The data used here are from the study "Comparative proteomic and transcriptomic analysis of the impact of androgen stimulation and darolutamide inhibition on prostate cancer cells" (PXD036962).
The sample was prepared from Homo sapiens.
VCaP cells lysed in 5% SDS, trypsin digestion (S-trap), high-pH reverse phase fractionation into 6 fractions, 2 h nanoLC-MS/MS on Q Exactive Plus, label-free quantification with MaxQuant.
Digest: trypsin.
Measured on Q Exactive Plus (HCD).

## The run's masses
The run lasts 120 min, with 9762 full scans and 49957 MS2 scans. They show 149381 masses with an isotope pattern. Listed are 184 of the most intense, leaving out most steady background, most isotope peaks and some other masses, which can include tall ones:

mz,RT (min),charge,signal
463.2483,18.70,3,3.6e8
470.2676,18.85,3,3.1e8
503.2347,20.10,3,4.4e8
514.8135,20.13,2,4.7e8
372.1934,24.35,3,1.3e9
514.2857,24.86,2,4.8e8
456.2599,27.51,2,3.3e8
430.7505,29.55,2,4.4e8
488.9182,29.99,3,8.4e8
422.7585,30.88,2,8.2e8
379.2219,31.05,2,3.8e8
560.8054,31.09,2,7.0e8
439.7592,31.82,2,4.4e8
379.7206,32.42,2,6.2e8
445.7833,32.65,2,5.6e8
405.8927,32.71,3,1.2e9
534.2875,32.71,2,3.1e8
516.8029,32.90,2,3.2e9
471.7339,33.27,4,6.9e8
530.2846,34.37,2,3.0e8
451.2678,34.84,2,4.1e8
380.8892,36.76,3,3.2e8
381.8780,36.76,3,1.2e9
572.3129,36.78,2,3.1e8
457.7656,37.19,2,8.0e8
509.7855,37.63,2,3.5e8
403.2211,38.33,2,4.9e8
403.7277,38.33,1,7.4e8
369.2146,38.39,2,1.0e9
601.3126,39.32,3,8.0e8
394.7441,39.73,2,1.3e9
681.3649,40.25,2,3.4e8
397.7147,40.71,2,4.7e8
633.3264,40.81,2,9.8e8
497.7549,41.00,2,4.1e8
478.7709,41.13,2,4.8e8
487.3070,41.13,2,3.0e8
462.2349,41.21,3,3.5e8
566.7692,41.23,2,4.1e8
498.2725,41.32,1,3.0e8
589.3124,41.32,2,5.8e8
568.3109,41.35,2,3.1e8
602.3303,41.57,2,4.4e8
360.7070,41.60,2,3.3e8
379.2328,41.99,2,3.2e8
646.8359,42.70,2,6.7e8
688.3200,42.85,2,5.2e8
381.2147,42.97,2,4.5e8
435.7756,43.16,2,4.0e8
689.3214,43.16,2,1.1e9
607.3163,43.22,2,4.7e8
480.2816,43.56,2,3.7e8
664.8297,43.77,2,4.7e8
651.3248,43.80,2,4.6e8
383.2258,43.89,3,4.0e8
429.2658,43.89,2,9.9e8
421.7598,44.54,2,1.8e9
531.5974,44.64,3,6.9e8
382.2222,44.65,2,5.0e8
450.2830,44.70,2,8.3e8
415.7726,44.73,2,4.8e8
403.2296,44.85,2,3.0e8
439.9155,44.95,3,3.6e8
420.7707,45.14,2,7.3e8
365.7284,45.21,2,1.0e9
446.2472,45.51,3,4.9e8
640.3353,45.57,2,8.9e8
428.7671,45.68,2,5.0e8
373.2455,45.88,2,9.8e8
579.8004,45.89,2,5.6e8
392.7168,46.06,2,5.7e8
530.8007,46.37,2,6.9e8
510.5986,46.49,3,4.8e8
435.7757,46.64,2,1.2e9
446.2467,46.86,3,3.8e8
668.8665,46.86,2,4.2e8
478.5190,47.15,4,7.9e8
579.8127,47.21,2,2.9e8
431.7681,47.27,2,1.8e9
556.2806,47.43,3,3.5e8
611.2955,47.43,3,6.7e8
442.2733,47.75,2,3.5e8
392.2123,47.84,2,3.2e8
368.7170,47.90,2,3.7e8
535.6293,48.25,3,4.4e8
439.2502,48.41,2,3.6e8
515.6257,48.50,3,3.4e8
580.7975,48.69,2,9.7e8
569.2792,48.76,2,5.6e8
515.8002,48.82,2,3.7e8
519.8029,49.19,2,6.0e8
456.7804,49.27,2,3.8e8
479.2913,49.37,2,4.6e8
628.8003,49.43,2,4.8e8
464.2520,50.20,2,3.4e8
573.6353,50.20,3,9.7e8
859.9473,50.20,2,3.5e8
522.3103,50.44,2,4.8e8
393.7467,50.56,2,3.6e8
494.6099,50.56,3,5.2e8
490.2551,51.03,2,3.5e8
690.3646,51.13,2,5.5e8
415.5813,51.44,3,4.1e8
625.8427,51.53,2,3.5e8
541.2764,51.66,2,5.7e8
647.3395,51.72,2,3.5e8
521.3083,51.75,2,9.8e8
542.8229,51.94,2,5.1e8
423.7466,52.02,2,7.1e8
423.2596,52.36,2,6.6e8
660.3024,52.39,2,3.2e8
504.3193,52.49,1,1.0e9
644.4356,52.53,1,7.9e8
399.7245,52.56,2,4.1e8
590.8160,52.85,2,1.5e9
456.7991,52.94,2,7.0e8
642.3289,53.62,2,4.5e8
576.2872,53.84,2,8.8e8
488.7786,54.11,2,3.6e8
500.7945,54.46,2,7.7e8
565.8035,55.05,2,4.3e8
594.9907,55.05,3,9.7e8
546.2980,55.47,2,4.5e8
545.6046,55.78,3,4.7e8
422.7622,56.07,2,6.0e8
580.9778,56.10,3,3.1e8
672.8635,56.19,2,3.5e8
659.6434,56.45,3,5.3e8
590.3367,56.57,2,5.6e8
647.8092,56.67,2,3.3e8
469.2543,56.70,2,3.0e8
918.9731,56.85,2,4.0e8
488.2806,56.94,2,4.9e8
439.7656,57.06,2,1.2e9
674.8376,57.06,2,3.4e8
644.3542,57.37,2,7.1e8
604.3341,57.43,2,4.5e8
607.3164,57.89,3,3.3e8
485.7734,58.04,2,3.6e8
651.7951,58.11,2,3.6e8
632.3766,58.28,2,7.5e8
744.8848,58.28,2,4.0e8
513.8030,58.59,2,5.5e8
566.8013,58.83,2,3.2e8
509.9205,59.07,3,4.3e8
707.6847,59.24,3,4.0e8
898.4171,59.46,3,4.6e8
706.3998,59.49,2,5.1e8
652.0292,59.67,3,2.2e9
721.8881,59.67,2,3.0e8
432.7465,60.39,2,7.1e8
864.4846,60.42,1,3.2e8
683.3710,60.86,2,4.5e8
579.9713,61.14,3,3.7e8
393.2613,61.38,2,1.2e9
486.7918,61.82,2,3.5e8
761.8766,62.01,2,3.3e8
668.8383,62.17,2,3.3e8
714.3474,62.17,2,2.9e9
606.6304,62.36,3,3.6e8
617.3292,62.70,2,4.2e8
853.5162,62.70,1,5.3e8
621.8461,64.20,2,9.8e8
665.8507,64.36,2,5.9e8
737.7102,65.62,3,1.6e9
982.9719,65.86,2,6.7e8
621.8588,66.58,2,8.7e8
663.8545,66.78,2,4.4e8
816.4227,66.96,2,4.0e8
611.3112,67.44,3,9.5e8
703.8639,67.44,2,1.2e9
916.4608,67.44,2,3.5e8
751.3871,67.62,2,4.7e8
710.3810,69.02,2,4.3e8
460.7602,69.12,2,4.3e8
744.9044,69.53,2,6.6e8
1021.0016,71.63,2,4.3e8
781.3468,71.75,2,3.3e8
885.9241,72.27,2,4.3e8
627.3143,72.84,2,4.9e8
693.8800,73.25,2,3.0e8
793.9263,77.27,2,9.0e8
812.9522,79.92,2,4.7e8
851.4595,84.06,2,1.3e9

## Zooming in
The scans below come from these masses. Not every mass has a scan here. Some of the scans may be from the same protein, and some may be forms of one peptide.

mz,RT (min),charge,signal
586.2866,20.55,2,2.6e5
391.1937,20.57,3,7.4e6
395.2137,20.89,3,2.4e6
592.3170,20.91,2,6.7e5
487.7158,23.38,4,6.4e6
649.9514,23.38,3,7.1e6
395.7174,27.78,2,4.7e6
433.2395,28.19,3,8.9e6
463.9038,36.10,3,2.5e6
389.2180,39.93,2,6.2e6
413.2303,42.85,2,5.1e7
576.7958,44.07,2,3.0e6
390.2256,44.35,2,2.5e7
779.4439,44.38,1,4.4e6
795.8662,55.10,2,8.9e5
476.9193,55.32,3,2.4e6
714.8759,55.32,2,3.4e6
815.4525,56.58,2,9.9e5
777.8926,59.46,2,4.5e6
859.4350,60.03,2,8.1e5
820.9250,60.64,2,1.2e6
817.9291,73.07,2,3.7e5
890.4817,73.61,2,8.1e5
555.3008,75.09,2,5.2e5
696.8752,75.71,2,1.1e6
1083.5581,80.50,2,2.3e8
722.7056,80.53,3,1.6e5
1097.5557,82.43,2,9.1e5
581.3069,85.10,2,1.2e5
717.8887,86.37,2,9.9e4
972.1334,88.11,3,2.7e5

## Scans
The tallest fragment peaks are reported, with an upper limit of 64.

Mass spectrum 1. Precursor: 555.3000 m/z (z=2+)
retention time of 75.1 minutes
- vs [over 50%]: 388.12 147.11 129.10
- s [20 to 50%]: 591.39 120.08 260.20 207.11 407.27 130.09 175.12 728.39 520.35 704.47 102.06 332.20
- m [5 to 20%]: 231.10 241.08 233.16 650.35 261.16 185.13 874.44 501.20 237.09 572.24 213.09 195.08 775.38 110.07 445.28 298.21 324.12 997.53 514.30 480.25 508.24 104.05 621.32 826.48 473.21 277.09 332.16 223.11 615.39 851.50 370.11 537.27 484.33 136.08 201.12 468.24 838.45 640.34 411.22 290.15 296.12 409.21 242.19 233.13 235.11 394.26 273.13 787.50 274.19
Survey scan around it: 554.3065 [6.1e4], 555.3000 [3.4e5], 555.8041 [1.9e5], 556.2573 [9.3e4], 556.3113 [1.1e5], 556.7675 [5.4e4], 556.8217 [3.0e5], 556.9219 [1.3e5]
Identified fragments:
102.06 → a1
104.05 → M immonium
120.08 → F immonium
129.10 → y1-H2O
130.09 → y1-NH3
147.11 → y1
185.13 → internal LA
231.10 → a2
233.16 → internal LF-CO
241.08 → b2-H2O
242.19 → y2-H2O
260.20 → y2
261.16 → internal LF
277.09 → internal EM(ox)
298.21 → internal LAL
332.16 → internal M(ox)LA
332.20 → internal ALF
388.12 → b3-H2O
407.27 → y3
445.28 → internal LALF
501.20 → b4-H2O
520.35 → y4
572.24 → b5-H2O
591.39 → y5
704.47 → y6
851.50 → y7
Interpretation: EEM(ox)LALFLK (firm, 99%)
Protein: GRB10-interacting GYF protein 2 (GIGYF2, Q6Y7W6)

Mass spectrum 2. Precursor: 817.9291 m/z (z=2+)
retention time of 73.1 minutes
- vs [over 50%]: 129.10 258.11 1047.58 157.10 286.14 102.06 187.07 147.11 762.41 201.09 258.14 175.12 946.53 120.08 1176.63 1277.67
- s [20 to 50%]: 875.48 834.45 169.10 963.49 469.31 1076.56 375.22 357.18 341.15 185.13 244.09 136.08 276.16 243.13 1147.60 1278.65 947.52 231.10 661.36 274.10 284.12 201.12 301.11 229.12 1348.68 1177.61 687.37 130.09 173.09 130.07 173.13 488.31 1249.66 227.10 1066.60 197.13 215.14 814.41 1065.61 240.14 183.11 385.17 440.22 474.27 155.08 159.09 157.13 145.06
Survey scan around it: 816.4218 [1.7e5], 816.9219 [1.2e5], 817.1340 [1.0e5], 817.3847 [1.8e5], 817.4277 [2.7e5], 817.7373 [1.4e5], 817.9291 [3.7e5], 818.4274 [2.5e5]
Identified fragments:
102.06 → E immonium
120.08 → F immonium
145.06 → b2
175.12 → y1
274.10 → b3
687.37 → y7
834.45 → y8
963.49 → y9
1076.56 → y10
1147.60 → y11
Interpretation: SGELTALEFSASPGLR (good, 90%)
Protein: Rho guanine nucleotide exchange factor 5 (ARHGEF5, Q12774)

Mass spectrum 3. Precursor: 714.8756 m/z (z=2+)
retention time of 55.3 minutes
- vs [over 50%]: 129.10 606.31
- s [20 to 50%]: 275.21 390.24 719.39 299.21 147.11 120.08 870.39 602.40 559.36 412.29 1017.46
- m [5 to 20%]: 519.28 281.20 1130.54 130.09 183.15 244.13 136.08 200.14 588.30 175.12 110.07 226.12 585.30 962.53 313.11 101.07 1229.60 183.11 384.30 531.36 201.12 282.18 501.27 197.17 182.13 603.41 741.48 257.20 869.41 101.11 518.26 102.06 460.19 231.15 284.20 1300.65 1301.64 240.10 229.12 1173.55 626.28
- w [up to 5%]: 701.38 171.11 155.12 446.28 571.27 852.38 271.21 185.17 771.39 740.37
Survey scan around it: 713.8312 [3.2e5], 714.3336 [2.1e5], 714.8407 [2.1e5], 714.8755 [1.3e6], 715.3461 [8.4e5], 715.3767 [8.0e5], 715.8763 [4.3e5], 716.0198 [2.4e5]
Identified fragments:
101.11 → a1
102.06 → E immonium
120.08 → F immonium
129.10 → y1-H2O
130.09 → y1-NH3
147.11 → y1
171.11 → internal AV
182.13 → b2-H2O
183.11 → b2-NH3
200.14 → b2
201.12 → internal LS
244.13 → internal DK
257.20 → y2-H2O
271.21 → a3
275.21 → y2
281.20 → b3-H2O
282.18 → b3-NH3
284.20 → internal AVL
299.21 → b3
384.30 → a4
390.24 → y3
412.29 → b4
501.27 → y4-H2O
519.28 → y4
531.36 → a5
559.36 → b5
588.30 → y5-H2O
606.31 → y5
701.38 → y6-H2O
719.39 → y6
852.38 → y7-H2O
870.39 → y7
1017.46 → y8
1130.54 → y9
1229.60 → y10
1300.65 → y11
Interpretation: KAVLFC(triox)LSEDKK (good, 90%)
Protein: Cofilin-1 (CFL1, P23528)

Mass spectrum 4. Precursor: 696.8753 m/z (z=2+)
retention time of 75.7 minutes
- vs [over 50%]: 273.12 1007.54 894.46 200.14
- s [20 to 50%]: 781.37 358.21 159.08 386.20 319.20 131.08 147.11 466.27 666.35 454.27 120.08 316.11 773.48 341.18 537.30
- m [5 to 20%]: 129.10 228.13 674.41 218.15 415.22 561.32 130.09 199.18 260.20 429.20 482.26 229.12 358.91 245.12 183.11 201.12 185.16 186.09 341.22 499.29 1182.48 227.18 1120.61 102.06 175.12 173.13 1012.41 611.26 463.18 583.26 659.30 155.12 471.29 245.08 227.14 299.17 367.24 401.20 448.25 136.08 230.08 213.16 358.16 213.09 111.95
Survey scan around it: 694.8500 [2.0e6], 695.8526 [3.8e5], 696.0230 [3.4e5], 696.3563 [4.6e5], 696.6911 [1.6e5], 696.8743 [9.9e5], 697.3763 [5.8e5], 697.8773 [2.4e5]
Identified fragments:
102.06 → E immonium
120.08 → F immonium
129.10 → y1-H2O
130.09 → y1-NH3
131.08 → a2
147.11 → y1
159.08 → b2
186.09 → internal AN
199.18 → internal IL-CO
200.14 → y2-H2O
201.12 → y2-NH3
218.15 → y2
227.18 → internal IL
228.13 → internal NI
229.12 → internal LD
245.08 → internal DE
245.12 → a3
273.12 → b3
299.17 → internal ANI
316.11 → internal DEA
319.20 → y3
341.22 → internal NIL
358.16 → internal LDE
358.21 → a4
386.20 → b4
429.20 → internal LDEA
448.25 → y4-H2O
463.18 → internal DEAF
466.27 → y4
471.29 → a5
482.26 → b5-NH3
499.29 → b5
537.30 → y5
666.35 → y6
781.37 → y7
894.46 → y8
1007.54 → y9
Interpretation: SANILLDEAFTAK (firm, 99%)
Protein: Interleukin-1 receptor-associated kinase 4 (IRAK4, Q9NWZ3)
Probably co-isolated: DNPHFQSGETSIVISDVLK (3+), giving b2 230.08, y2 260.20, y5 561.32, b5 611.26, y6 674.41, y7 773.48, b9 1012.41

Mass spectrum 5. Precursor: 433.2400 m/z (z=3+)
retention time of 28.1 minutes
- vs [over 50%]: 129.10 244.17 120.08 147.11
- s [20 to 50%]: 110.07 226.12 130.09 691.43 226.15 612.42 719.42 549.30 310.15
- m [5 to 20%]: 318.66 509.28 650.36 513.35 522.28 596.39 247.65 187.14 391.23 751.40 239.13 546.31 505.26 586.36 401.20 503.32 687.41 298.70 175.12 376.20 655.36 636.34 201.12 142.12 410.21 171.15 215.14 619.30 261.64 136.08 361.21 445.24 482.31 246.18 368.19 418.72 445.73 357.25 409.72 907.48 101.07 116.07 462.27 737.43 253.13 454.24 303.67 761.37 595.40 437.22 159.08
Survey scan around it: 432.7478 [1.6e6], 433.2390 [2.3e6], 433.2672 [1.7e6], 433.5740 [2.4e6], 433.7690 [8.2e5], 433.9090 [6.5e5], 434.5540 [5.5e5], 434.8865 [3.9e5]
Identified fragments:
101.07 → Q immonium
110.07 → H immonium
120.08 → b2-H2O(2+)
129.10 → y1-H2O
130.09 → y1-NH3
147.11 → y1
159.08 → internal SA
201.12 → internal LS
226.15 → y2-H2O
244.17 → y2
253.13 → b4-NH3(2+)
261.64 → b4(2+)
310.15 → b5-NH3(2+)
318.66 → b5(2+)
368.19 → b3-NH3
391.23 → y3
409.72 → b7-H2O(2+)
410.21 → b7-NH3(2+)
418.72 → b7(2+)
445.73 → b8-NH3(2+)
454.24 → b8(2+)
462.27 → y4
505.26 → b4-NH3
522.28 → b4
549.30 → y5
619.30 → b5-NH3
907.48 → b8
Interpretation: KQQHNLSAFPK (firm, 99%)
Protein: Brefeldin A-inhibited guanine nucleotide-exchange protein 3 (ARFGEF3, Q5TH69)

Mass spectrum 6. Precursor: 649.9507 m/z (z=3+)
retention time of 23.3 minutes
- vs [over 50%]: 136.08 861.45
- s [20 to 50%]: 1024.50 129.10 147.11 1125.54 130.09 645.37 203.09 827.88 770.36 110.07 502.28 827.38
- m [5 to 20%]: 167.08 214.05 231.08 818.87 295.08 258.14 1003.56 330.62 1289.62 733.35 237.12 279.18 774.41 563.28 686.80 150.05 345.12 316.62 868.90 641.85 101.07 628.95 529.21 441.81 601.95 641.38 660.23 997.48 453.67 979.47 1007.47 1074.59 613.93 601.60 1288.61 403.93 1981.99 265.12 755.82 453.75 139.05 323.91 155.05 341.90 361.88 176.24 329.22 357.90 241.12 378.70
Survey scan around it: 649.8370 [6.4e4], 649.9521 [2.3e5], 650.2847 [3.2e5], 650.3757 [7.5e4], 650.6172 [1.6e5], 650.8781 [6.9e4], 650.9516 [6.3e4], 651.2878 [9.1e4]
Identified fragments:
110.07 → H immonium
129.10 → y1-H2O
130.09 → y1-NH3
136.08 → Y immonium
147.11 → y1
231.08 → b2-CH4SO
237.12 → internal YT-CO
258.14 → y2-H2O
265.12 → internal YT
295.08 → b2
330.62 → b6(2+)
345.12 → b3-CH4SO
378.70 → y6-H2O(2+)
453.67 → b8-H2O(2+)
563.28 → y9(2+)
645.37 → y5
660.23 → b6
733.35 → y12-NH3(2+)
770.36 → y13(2+)
774.41 → y6
818.87 → y14-NH3(2+)
827.38 → y14(2+)
827.88 → y14(2+) 13C
861.45 → y7
1007.47 → y8-NH3
1024.50 → y8
1125.54 → y9
1288.61 → y10
Interpretation: M(ox)M(ox)NGGHYTYSENRVEK (firm, 99%)
Protein: Parkinson disease protein 7 (PARK7, Q99497)

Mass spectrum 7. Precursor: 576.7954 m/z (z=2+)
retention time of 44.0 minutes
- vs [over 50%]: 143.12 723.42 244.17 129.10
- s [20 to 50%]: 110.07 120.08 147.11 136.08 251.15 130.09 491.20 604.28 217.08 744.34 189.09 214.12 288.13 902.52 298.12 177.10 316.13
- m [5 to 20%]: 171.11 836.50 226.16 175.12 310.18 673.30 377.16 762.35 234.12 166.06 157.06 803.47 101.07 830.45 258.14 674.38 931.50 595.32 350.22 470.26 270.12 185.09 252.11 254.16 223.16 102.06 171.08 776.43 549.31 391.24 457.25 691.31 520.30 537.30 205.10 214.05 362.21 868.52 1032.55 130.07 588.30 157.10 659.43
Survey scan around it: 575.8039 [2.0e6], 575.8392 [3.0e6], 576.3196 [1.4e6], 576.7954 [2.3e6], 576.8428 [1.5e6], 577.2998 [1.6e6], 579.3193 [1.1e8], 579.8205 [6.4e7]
Against scan 5, this peptide measures about 145.12 Da lighter. Shared peaks include that scan's y1, y2, y3 and y5. Moved by the same mass: scan 5's b4 to 377.16 (b3 here), b8 to 762.35 (b7 here).
Identified fragments:
101.07 → Q immonium
110.07 → H immonium
120.08 → F immonium
129.10 → y1-H2O
130.09 → y1-NH3
147.11 → y1
226.16 → y2-H2O
244.17 → y2
377.16 → b3
391.24 → y3
457.25 → y8(2+)
491.20 → b4
549.31 → y5
604.28 → b5
673.30 → b6-H2O
691.31 → b6
744.34 → b7-H2O
762.35 → b7
776.43 → y7
Interpretation: (pyro)-QQHNLSAFPK (firm, 99%)
Protein: Brefeldin A-inhibited guanine nucleotide-exchange protein 3 (ARFGEF3, Q5TH69)

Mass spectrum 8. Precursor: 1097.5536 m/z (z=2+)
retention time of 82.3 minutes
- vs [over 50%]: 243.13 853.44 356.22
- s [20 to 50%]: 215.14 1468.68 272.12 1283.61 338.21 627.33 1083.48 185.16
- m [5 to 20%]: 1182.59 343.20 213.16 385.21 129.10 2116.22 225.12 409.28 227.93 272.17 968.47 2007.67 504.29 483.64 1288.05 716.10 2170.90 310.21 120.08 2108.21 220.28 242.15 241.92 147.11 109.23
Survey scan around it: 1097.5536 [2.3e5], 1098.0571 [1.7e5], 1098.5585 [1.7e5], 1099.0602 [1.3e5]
Identified fragments:
120.08 → F immonium
129.10 → y1-H2O
147.11 → y1
185.16 → internal LV-CO
213.16 → internal LV
215.14 → a2
225.12 → b2-H2O
243.13 → b2
272.12 → internal VGD
338.21 → b3-H2O
356.22 → b3
385.21 → internal LVGD
504.29 → y4-H2O
627.33 → b6
853.44 → y7
968.47 → y8
1083.48 → y9
1182.59 → y10
1283.61 → y11
1468.68 → y13
Interpretation: EILVGDVGQTVDDPYAT(fo)FVK (fair, 80%)
Protein: Cofilin-1 (CFL1, P23528), if the peptide is right

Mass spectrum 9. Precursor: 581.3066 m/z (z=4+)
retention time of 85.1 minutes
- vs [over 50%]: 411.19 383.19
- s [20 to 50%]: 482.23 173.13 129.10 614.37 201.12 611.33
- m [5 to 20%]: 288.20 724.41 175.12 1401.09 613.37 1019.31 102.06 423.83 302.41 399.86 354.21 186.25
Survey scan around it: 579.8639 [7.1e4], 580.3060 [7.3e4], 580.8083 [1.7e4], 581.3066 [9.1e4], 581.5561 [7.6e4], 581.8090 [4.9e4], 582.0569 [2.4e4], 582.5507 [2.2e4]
Identified fragments: no assignments
Interpretation: not identified

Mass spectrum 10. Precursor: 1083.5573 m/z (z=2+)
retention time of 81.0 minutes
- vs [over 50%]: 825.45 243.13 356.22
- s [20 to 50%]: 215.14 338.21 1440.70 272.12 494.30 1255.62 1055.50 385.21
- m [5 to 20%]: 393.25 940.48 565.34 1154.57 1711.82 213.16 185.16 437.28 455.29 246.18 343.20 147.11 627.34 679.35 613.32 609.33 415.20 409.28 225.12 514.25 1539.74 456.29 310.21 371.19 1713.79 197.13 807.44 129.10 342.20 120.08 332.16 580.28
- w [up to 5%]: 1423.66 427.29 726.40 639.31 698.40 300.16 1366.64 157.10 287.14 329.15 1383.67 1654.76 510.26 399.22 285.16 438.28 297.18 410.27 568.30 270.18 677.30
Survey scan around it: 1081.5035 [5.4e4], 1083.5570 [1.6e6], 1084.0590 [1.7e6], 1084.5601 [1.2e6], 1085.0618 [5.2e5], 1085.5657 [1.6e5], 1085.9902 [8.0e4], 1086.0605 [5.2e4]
Identified fragments:
120.08 → F immonium
129.10 → y1-H2O
147.11 → y1
157.10 → internal VG
185.16 → internal LV-CO
213.16 → internal LV
215.14 → a2
225.12 → b2-H2O
243.13 → b2
246.18 → y2
270.18 → internal LVG
272.12 → internal VGD
285.16 → internal VGQ
287.14 → internal GQT
329.15 → internal GDVG
332.16 → internal PYA
338.21 → b3-H2O
356.22 → b3
371.19 → internal VGDV
385.21 → internal LVGD
393.25 → y3
427.29 → a4
437.28 → b4-H2O
455.29 → b4
494.30 → y4
565.34 → y5
580.28 → internal PYATF
609.33 → b6-H2O
627.34 → b6
679.35 → internal PYATFV
698.40 → a7
726.40 → b7
807.44 → y7-H2O
825.45 → y7
940.48 → y8
1055.50 → y9
1154.57 → y10
1255.62 → y11
1366.64 → y12-NH3
1383.67 → y12
1423.66 → y13-NH3
1440.70 → y13
1711.82 → y16
Interpretation: EILVGDVGQTVDDPYATFVK (firm, 99%)
Protein: Cofilin-1 (CFL1, P23528)

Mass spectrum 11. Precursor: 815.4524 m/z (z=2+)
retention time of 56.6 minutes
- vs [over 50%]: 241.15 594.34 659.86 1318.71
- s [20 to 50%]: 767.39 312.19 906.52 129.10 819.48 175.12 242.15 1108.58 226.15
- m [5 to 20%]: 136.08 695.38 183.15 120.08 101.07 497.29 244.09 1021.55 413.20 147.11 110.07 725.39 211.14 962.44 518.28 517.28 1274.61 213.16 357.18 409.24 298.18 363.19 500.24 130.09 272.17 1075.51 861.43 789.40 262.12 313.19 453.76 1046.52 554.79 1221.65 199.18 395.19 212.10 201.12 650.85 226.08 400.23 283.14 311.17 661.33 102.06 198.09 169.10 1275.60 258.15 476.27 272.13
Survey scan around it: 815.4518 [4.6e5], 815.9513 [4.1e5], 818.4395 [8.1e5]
Identified fragments:
101.07 → Q immonium
169.10 → internal AP
175.12 → y1
183.15 → internal PI-CO
201.12 → internal IS
211.14 → internal PI
213.16 → a2
226.15 → internal PK
241.15 → b2
298.18 → internal PIS
312.19 → b3
313.19 → internal SPK
400.23 → y3
409.24 → b4
413.20 → internal PISD
453.76 → y8(2+)
497.29 → y4
500.24 → internal PISDS
554.79 → y10(2+)
594.34 → y5
650.85 → y12-H2O(2+)
659.86 → y12(2+)
695.38 → y13(2+)
819.48 → y7
906.52 → y8
1021.55 → y9
1108.58 → y10
1221.65 → y11
1318.71 → y12
Interpretation: (fo)-IVAPISDSPKPPPQR (good, 85%)
Protein: 6-phosphogluconolactonase (PGLS, O95336)

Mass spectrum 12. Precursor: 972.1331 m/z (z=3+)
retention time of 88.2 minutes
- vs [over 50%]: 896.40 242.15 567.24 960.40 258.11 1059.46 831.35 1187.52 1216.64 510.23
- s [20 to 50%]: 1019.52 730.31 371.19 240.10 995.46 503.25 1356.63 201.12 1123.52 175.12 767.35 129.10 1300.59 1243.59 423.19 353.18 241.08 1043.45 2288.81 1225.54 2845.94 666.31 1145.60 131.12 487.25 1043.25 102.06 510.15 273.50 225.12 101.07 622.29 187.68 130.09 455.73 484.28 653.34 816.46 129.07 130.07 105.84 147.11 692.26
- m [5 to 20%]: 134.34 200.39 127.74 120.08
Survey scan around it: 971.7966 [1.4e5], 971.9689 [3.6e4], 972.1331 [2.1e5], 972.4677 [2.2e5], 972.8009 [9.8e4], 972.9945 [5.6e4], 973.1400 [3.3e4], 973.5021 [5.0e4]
Identified fragments:
101.07 → Q immonium
102.06 → a1
129.10 → y1-H2O
130.07 → y2-NH3(2+)
130.09 → y1-NH3
147.11 → y1
201.12 → internal SI
240.10 → b2-H2O
241.08 → b2-NH3
242.15 → internal LQ
258.11 → b2
353.18 → internal LQE-H2O
371.19 → internal LQE
423.19 → y3
484.28 → internal ILQE
503.25 → y5-CH4SO
510.23 → y4
567.24 → y5
622.29 → b12(2+)
666.31 → y6-CH4SO
730.31 → y6
767.35 → y7-CH4SO
831.35 → y7
896.40 → y8-CH4SO
960.40 → y8
995.46 → y9-CH4SO
1043.45 → b10
1059.46 → y9
1123.52 → y10-CH4SO
1187.52 → y10
1243.59 → b12
1300.59 → y11
Interpretation: EQN(deam)GDVKEAASILQELQVETYGSM(ox)EK picked at isotope +1 (good, 90%)
Protein: 26S proteasome non-ATPase regulatory subunit 12 (PSMD12, O00232)

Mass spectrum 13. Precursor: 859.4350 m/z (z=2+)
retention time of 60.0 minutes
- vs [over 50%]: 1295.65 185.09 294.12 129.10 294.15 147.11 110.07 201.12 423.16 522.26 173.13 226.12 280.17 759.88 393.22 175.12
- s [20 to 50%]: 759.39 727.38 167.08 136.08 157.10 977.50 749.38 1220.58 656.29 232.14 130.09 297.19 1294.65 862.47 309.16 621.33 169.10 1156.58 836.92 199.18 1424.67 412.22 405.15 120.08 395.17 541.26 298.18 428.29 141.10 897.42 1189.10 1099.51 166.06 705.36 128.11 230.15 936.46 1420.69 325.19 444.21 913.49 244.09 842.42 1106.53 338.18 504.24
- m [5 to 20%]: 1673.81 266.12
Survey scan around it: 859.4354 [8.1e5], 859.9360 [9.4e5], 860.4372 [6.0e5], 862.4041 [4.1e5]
Identified fragments:
129.10 → y1-H2O
130.09 → y1-NH3
147.11 → y1
173.13 → a2
201.12 → b2
230.15 → y2-CH4SO
280.17 → b3-H2O
294.15 → y2
298.18 → b3
393.22 → y3
412.22 → internal PSLN
504.24 → y4-H2O
522.26 → y4
541.26 → internal PSLNE
621.33 → y5
656.29 → internal PSLNED
727.38 → y13-CH4SO(2+)
759.39 → y13(2+)
862.47 → y7
977.50 → y8
1156.58 → y10-CH4SO
1220.58 → y10
1420.69 → y12
Interpretation: VTPSLNEDLQVEVM(ox)K (good, 90%)
Protein: Brefeldin A-inhibited guanine nucleotide-exchange protein 3 (ARFGEF3, Q5TH69)

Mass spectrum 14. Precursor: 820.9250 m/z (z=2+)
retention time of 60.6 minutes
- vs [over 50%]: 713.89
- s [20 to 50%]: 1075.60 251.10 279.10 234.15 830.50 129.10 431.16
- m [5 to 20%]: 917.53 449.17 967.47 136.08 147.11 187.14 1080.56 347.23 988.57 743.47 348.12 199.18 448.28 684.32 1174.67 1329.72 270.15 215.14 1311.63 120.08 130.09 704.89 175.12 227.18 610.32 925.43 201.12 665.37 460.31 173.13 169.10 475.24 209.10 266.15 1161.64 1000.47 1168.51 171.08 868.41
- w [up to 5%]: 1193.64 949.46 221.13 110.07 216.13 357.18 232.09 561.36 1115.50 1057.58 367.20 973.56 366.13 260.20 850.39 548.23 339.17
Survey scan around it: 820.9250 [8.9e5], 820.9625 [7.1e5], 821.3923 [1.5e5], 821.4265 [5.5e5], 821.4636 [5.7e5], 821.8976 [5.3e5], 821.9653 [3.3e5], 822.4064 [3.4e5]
Identified fragments:
129.10 → y1-H2O
130.09 → y1-NH3
136.08 → Y immonium
147.11 → y1
251.10 → a2
260.20 → y2
270.15 → internal PTA
279.10 → b2
348.12 → b3-H2O
357.18 → internal ASPT
366.13 → b3
448.28 → y4
449.17 → b4-H2O
548.23 → b5-H2O
561.36 → y5
830.50 → y8
917.53 → y9
988.57 → y10
1075.60 → y11
1174.67 → y12
Interpretation: DYSTVSASPTALSTLK (firm, 98%)
Protein: Rho guanine nucleotide exchange factor 5 (ARHGEF5, Q12774)
Probably co-isolated: TLPPATSTEPSVILSK (2+), giving b2 215.14, y2 234.15, y3 347.23, y4 460.31, y7 743.47, y9 973.56, y11 1161.64, y13 1329.72

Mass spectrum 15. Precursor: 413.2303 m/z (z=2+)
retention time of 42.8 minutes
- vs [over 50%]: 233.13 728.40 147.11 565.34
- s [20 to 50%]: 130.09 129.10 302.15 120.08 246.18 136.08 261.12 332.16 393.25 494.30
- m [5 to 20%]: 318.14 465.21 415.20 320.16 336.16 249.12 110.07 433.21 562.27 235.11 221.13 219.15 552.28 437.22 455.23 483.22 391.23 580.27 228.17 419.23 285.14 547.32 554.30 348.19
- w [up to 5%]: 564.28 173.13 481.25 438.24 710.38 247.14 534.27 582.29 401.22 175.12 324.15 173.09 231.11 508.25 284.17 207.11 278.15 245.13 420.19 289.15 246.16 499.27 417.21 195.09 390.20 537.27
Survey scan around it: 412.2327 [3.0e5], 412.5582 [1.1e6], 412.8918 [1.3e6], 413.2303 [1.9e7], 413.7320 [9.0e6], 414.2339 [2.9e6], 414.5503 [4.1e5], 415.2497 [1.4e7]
Against scan 10, this peptide measures about 1340.65 Da lighter. The peaks in common include scan 10's y1, y2, y3, y4 and y5.
Identified fragments:
120.08 → F immonium
129.10 → y1-H2O
130.09 → y1-NH3
136.08 → Y immonium
147.11 → y1
173.09 → internal AT
207.11 → internal YA-CO
219.15 → internal FV-CO
221.13 → internal TF-CO
228.17 → y2-H2O
231.11 → internal TF-H2O
233.13 → a2
235.11 → internal YA
246.18 → y2
247.14 → internal FV
249.12 → internal TF
261.12 → b2
302.15 → internal ATF-H2O
318.14 → internal YAT-H2O
320.16 → internal ATF
332.16 → b3
336.16 → internal YAT
348.19 → internal TFV
393.25 → y3
415.20 → b4-H2O
419.23 → internal ATFV
433.21 → b4
483.22 → internal YATF
494.30 → y4
547.32 → y5-H2O
552.28 → a5
562.27 → b5-H2O
565.34 → y5
580.27 → b5
710.38 → y6-H2O
728.40 → y6
Interpretation: PYATFVK (firm, 99%)
Protein: Cofilin-1 (CFL1, P23528)

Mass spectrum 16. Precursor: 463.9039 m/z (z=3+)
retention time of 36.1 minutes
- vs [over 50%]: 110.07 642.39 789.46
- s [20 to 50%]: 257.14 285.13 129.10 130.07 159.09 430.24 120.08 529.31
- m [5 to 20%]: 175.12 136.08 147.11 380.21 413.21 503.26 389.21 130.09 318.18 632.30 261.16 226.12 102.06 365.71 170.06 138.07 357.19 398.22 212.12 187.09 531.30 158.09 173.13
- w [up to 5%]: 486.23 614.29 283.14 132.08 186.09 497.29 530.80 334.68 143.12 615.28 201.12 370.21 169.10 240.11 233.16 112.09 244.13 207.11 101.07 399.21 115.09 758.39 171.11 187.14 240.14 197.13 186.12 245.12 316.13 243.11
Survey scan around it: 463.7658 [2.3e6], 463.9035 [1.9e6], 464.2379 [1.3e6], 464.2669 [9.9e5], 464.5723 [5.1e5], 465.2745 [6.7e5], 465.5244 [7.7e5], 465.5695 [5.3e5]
Identified fragments:
102.06 → E immonium
129.10 → b2(2+)
130.09 → y1-NH3
147.11 → y1
159.09 → W immonium
243.11 → internal NAG
244.13 → y2-NH3
261.16 → y2
318.18 → y3
389.21 → y4
486.23 → y5-NH3
503.26 → y5
614.29 → y6-H2O
615.28 → y6-NH3
632.30 → y6
758.39 → b5
Interpretation: KKEWWENAGNK (firm, 99%)
Protein: Brefeldin A-inhibited guanine nucleotide-exchange protein 3 (ARFGEF3, Q5TH69)
Probably co-isolated: HFIVPASR (2+), giving y1 175.12, b2 285.13, b3 398.22, y4 430.24, b4 497.29, y5 529.31, y6 642.39, y7 789.46

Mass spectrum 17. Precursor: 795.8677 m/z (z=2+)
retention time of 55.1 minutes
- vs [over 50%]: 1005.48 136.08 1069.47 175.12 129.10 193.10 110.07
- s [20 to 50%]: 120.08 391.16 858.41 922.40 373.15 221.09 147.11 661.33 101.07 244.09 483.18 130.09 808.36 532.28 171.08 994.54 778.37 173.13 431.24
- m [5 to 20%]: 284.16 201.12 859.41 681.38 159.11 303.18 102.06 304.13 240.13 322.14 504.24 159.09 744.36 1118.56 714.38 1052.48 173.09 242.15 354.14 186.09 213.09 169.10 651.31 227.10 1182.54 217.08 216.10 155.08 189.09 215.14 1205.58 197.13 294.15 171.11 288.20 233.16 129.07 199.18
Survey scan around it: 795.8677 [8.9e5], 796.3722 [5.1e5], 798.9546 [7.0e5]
Identified fragments:
101.07 → Q immonium
102.06 → E immonium
120.08 → F immonium
136.08 → Y immonium
171.08 → internal TS-H2O
173.13 → internal SI-CO
175.12 → y1
189.09 → internal TS
193.10 → a2
201.12 → internal SI
221.09 → b2
294.15 → a3
303.18 → y2
304.13 → b3-H2O
322.14 → b3
391.16 → b4-H2O
431.24 → y3
504.24 → b5-H2O
532.28 → y4
651.31 → b6-H2O
661.33 → y5
808.36 → y6
922.40 → y7
1005.48 → y8-CH4SO
1069.47 → y8
1118.56 → y9-CH4SO
1205.58 → y10-CH4SO
Interpretation: GYTSIFNM(ox)ETQQR (firm, 99%)
Protein: Striatin (STRN, O43815)

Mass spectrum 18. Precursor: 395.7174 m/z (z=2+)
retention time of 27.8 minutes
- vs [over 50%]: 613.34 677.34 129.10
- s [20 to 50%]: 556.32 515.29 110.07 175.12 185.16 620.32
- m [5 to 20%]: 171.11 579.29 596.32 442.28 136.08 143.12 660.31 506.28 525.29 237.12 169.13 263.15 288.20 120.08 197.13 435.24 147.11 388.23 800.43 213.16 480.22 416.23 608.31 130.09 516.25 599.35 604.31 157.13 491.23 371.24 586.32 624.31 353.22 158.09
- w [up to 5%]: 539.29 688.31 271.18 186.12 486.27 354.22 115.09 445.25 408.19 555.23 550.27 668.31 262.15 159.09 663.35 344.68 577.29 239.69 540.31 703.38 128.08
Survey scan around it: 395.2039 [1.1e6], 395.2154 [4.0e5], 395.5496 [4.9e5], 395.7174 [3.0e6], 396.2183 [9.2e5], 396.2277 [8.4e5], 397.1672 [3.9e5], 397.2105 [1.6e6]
Identified fragments:
143.12 → a2
158.09 → y1-NH3
171.11 → b2
175.12 → y1
271.18 → y2-NH3
288.20 → y2
371.24 → y3-CH4SO
435.24 → y3
442.28 → y4-CH4SO
506.28 → y4
556.32 → y5-CH4SO
613.34 → y6-CH4SO
620.32 → y5
660.31 → y6-NH3
677.34 → y6
Interpretation: LGNAM(ox)LR (firm, 99%)
Protein: Brefeldin A-inhibited guanine nucleotide-exchange protein 3 (ARFGEF3, Q5TH69)

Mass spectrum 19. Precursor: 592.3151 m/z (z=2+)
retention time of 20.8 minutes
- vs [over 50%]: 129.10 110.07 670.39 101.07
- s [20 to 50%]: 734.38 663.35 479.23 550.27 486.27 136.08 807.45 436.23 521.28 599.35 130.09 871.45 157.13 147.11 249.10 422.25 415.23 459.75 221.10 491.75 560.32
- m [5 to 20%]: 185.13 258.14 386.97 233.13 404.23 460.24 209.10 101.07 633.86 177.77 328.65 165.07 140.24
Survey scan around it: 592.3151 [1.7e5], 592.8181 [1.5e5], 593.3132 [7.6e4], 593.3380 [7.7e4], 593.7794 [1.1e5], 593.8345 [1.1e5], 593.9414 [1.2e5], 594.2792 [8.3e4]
Identified fragments:
101.07 → Q immonium
110.07 → H immonium
129.10 → y1-H2O
130.09 → y1-NH3
147.11 → y1
157.13 → a2
185.13 → b2
209.10 → internal HA
258.14 → y2-NH3
404.23 → y8-CH4SO(2+)
415.23 → y4-CH4SO
436.23 → y8(2+)
479.23 → y4
486.27 → y5-CH4SO
521.28 → b5
550.27 → y5
560.32 → parent-CH4SO(2+)
599.35 → y6-CH4SO
663.35 → y6
670.39 → y7-CH4SO
807.45 → y8-CH4SO
871.45 → y8
Interpretation: LAQHALAGM(ox)QK (firm, 99%)
Protein: Brefeldin A-inhibited guanine nucleotide-exchange protein 3 (ARFGEF3, Q5TH69)

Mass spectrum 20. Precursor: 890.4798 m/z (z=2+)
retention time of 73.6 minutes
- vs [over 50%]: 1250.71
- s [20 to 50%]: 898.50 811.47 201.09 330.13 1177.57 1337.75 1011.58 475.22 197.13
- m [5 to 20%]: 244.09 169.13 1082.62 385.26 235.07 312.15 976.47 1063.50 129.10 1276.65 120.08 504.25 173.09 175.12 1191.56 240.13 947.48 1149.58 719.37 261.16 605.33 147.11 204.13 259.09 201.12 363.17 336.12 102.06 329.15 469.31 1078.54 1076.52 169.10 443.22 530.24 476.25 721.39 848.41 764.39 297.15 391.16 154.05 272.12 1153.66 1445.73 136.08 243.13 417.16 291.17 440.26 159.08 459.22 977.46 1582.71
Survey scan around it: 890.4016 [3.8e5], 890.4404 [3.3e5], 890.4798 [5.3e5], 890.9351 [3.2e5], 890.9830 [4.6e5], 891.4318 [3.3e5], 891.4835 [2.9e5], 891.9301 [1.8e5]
Identified fragments:
102.06 → E immonium
169.10 → internal PA
173.09 → a2
175.12 → y1
201.09 → b2
201.12 → internal LS
240.13 → internal PAA
243.13 → internal EL
259.09 → internal EE
272.12 → internal SPS
330.13 → b3
385.26 → y3
443.22 → b4
530.24 → b5
811.47 → y7
898.50 → y8
1011.58 → y9
1082.62 → y10
1153.66 → y11
1250.71 → y12
1337.75 → y13
Interpretation: AEELSPAALSPSLEPIR (firm, 99%)
Protein: Rho guanine nucleotide exchange factor 5 (ARHGEF5, Q12774)
Probably co-isolated: GADFLVTEVENGGSLGSK (2+), giving y1 147.11, b3 244.09, y3 291.17, b4 391.16, b5 504.25, y7 605.33, y8 719.37, y9 848.41, y10 947.48, y11 1076.52, y12 1177.57

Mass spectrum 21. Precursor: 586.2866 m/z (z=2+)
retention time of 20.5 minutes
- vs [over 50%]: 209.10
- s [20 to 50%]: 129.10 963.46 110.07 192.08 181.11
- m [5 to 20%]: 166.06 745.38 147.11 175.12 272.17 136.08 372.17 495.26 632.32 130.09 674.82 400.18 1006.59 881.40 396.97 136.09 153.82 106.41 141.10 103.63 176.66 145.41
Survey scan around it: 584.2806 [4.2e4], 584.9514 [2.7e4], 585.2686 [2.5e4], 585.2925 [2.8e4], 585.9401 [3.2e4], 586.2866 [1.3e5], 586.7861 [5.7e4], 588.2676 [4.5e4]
Identified fragments:
110.07 → H immonium
129.10 → y1-H2O
130.09 → y1-NH3
136.08 → Y immonium
147.11 → y1
181.11 → a2
209.10 → b2
495.26 → y4
632.32 → y5
963.46 → y8
Interpretation: AHPAYHSFNK (good, 90%)
Protein: Conserved oligomeric Golgi complex subunit 2 (COG2, Q14746)

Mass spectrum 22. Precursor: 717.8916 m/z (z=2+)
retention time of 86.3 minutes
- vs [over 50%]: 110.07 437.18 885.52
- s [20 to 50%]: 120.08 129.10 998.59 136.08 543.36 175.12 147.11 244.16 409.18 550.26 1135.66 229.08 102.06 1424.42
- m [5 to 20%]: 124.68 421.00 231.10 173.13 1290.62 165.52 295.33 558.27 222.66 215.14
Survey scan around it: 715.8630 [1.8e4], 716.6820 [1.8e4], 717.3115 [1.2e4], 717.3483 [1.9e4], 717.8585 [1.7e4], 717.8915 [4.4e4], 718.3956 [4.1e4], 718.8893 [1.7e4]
Identified fragments:
102.06 → E immonium
110.07 → H immonium
175.12 → y1
229.08 → b2
409.18 → a4
437.18 → b4
543.36 → y5
550.26 → b5
885.52 → y8
1135.66 → y10
Interpretation: (fo)-EAAHLLNDALAIR (fair, 80%)
Protein: Kinesin light chain 2 (KLC2, Q9H0B6), if the peptide is right

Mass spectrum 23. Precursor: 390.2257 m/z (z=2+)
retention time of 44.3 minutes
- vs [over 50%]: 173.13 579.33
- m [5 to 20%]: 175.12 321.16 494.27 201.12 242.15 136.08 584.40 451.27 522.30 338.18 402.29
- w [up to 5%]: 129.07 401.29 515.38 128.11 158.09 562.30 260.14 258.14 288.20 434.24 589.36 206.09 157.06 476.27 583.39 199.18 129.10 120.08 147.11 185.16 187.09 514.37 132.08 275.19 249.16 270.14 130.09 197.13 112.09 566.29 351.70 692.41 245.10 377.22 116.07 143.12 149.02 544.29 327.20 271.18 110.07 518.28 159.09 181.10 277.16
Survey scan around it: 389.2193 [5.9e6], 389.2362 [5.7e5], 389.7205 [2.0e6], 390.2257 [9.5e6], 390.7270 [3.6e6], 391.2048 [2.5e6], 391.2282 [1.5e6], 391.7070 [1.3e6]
Identified fragments:
112.09 → R-NH3 immonium
129.07 → internal GA
136.08 → Y immonium
158.09 → y1-NH3
173.13 → a2
175.12 → y1
201.12 → b2
242.15 → internal LGA
249.16 → internal LY-CO
258.14 → b3
277.16 → internal LY
321.16 → y2-NH3
338.18 → y2
434.24 → y3-NH3
451.27 → y3
522.30 → y4
562.30 → y5-NH3
579.33 → y5
692.41 → y6
Interpretation: SLGALYR (firm, 99%)
Protein: Kinesin light chain 2 (KLC2, Q9H0B6)

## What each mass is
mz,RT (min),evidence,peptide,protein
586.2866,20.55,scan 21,AHPAYHSFNK,COG2
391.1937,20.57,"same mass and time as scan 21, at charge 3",AHPAYHSFNK,COG2
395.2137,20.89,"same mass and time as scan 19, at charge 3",LAQHALAGM(ox)QK,ARFGEF3
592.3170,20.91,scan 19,LAQHALAGM(ox)QK,ARFGEF3
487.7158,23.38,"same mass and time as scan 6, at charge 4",M(ox)M(ox)NGGHYTYSENRVEK,PARK7
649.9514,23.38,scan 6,M(ox)M(ox)NGGHYTYSENRVEK,PARK7
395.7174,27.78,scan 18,LGNAM(ox)LR,ARFGEF3
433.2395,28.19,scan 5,KQQHNLSAFPK,ARFGEF3
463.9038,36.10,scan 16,KKEWWENAGNK,ARFGEF3
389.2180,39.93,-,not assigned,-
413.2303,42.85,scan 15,PYATFVK,CFL1
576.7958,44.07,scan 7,(pyro)-QQHNLSAFPK,ARFGEF3
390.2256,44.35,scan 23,SLGALYR,KLC2
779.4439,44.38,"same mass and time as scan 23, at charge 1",SLGALYR,KLC2
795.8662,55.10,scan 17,GYTSIFNM(ox)ETQQR,STRN
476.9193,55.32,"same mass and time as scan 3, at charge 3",KAVLFC(triox)LSEDKK,CFL1
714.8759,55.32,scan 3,KAVLFC(triox)LSEDKK,CFL1
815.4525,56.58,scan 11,(fo)-IVAPISDSPKPPPQR,PGLS
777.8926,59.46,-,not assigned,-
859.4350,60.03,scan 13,VTPSLNEDLQVEVM(ox)K,ARFGEF3
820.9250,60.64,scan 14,DYSTVSASPTALSTLK,ARHGEF5
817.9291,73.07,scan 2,SGELTALEFSASPGLR,ARHGEF5
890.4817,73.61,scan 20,AEELSPAALSPSLEPIR,ARHGEF5
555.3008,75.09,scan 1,EEM(ox)LALFLK,GIGYF2
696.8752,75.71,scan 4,SANILLDEAFTAK,IRAK4
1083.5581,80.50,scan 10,EILVGDVGQTVDDPYATFVK,CFL1
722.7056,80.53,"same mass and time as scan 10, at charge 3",EILVGDVGQTVDDPYATFVK,CFL1
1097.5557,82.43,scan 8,EILVGDVGQTVDDPYAT(fo)FVK (uncertain),"CFL1, if the peptide is right"
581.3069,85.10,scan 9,not assigned,-
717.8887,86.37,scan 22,(fo)-EAAHLLNDALAIR (uncertain),"KLC2, if the peptide is right"
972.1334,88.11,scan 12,EQN(deam)GDVKEAASILQELQVETYGSM(ox)EK picked at isotope +1,PSMD12

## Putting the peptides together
- Scans 2, 14 and 20: 3 peptides of Rho guanine nucleotide exchange factor 5 (ARHGEF5, Q12774). These scans cover residues 441-457, 655-670 and 1394-1409 of its 1597 residues.
- Scans 3, 10 and 15: 3 peptides of Cofilin-1 (CFL1, P23528). These scans cover residues 34-45 and 54-73 of its 166 residues. Scan 8 may belong here too.
- Scans 5, 7, 13, 16, 18 and 19: 6 peptides of Brefeldin A-inhibited guanine nucleotide-exchange protein 3 (ARFGEF3, Q5TH69). These scans cover residues 64-74, 103-117, 1185-1191, 2002-2012 and 2033-2043 of its 2177 residues.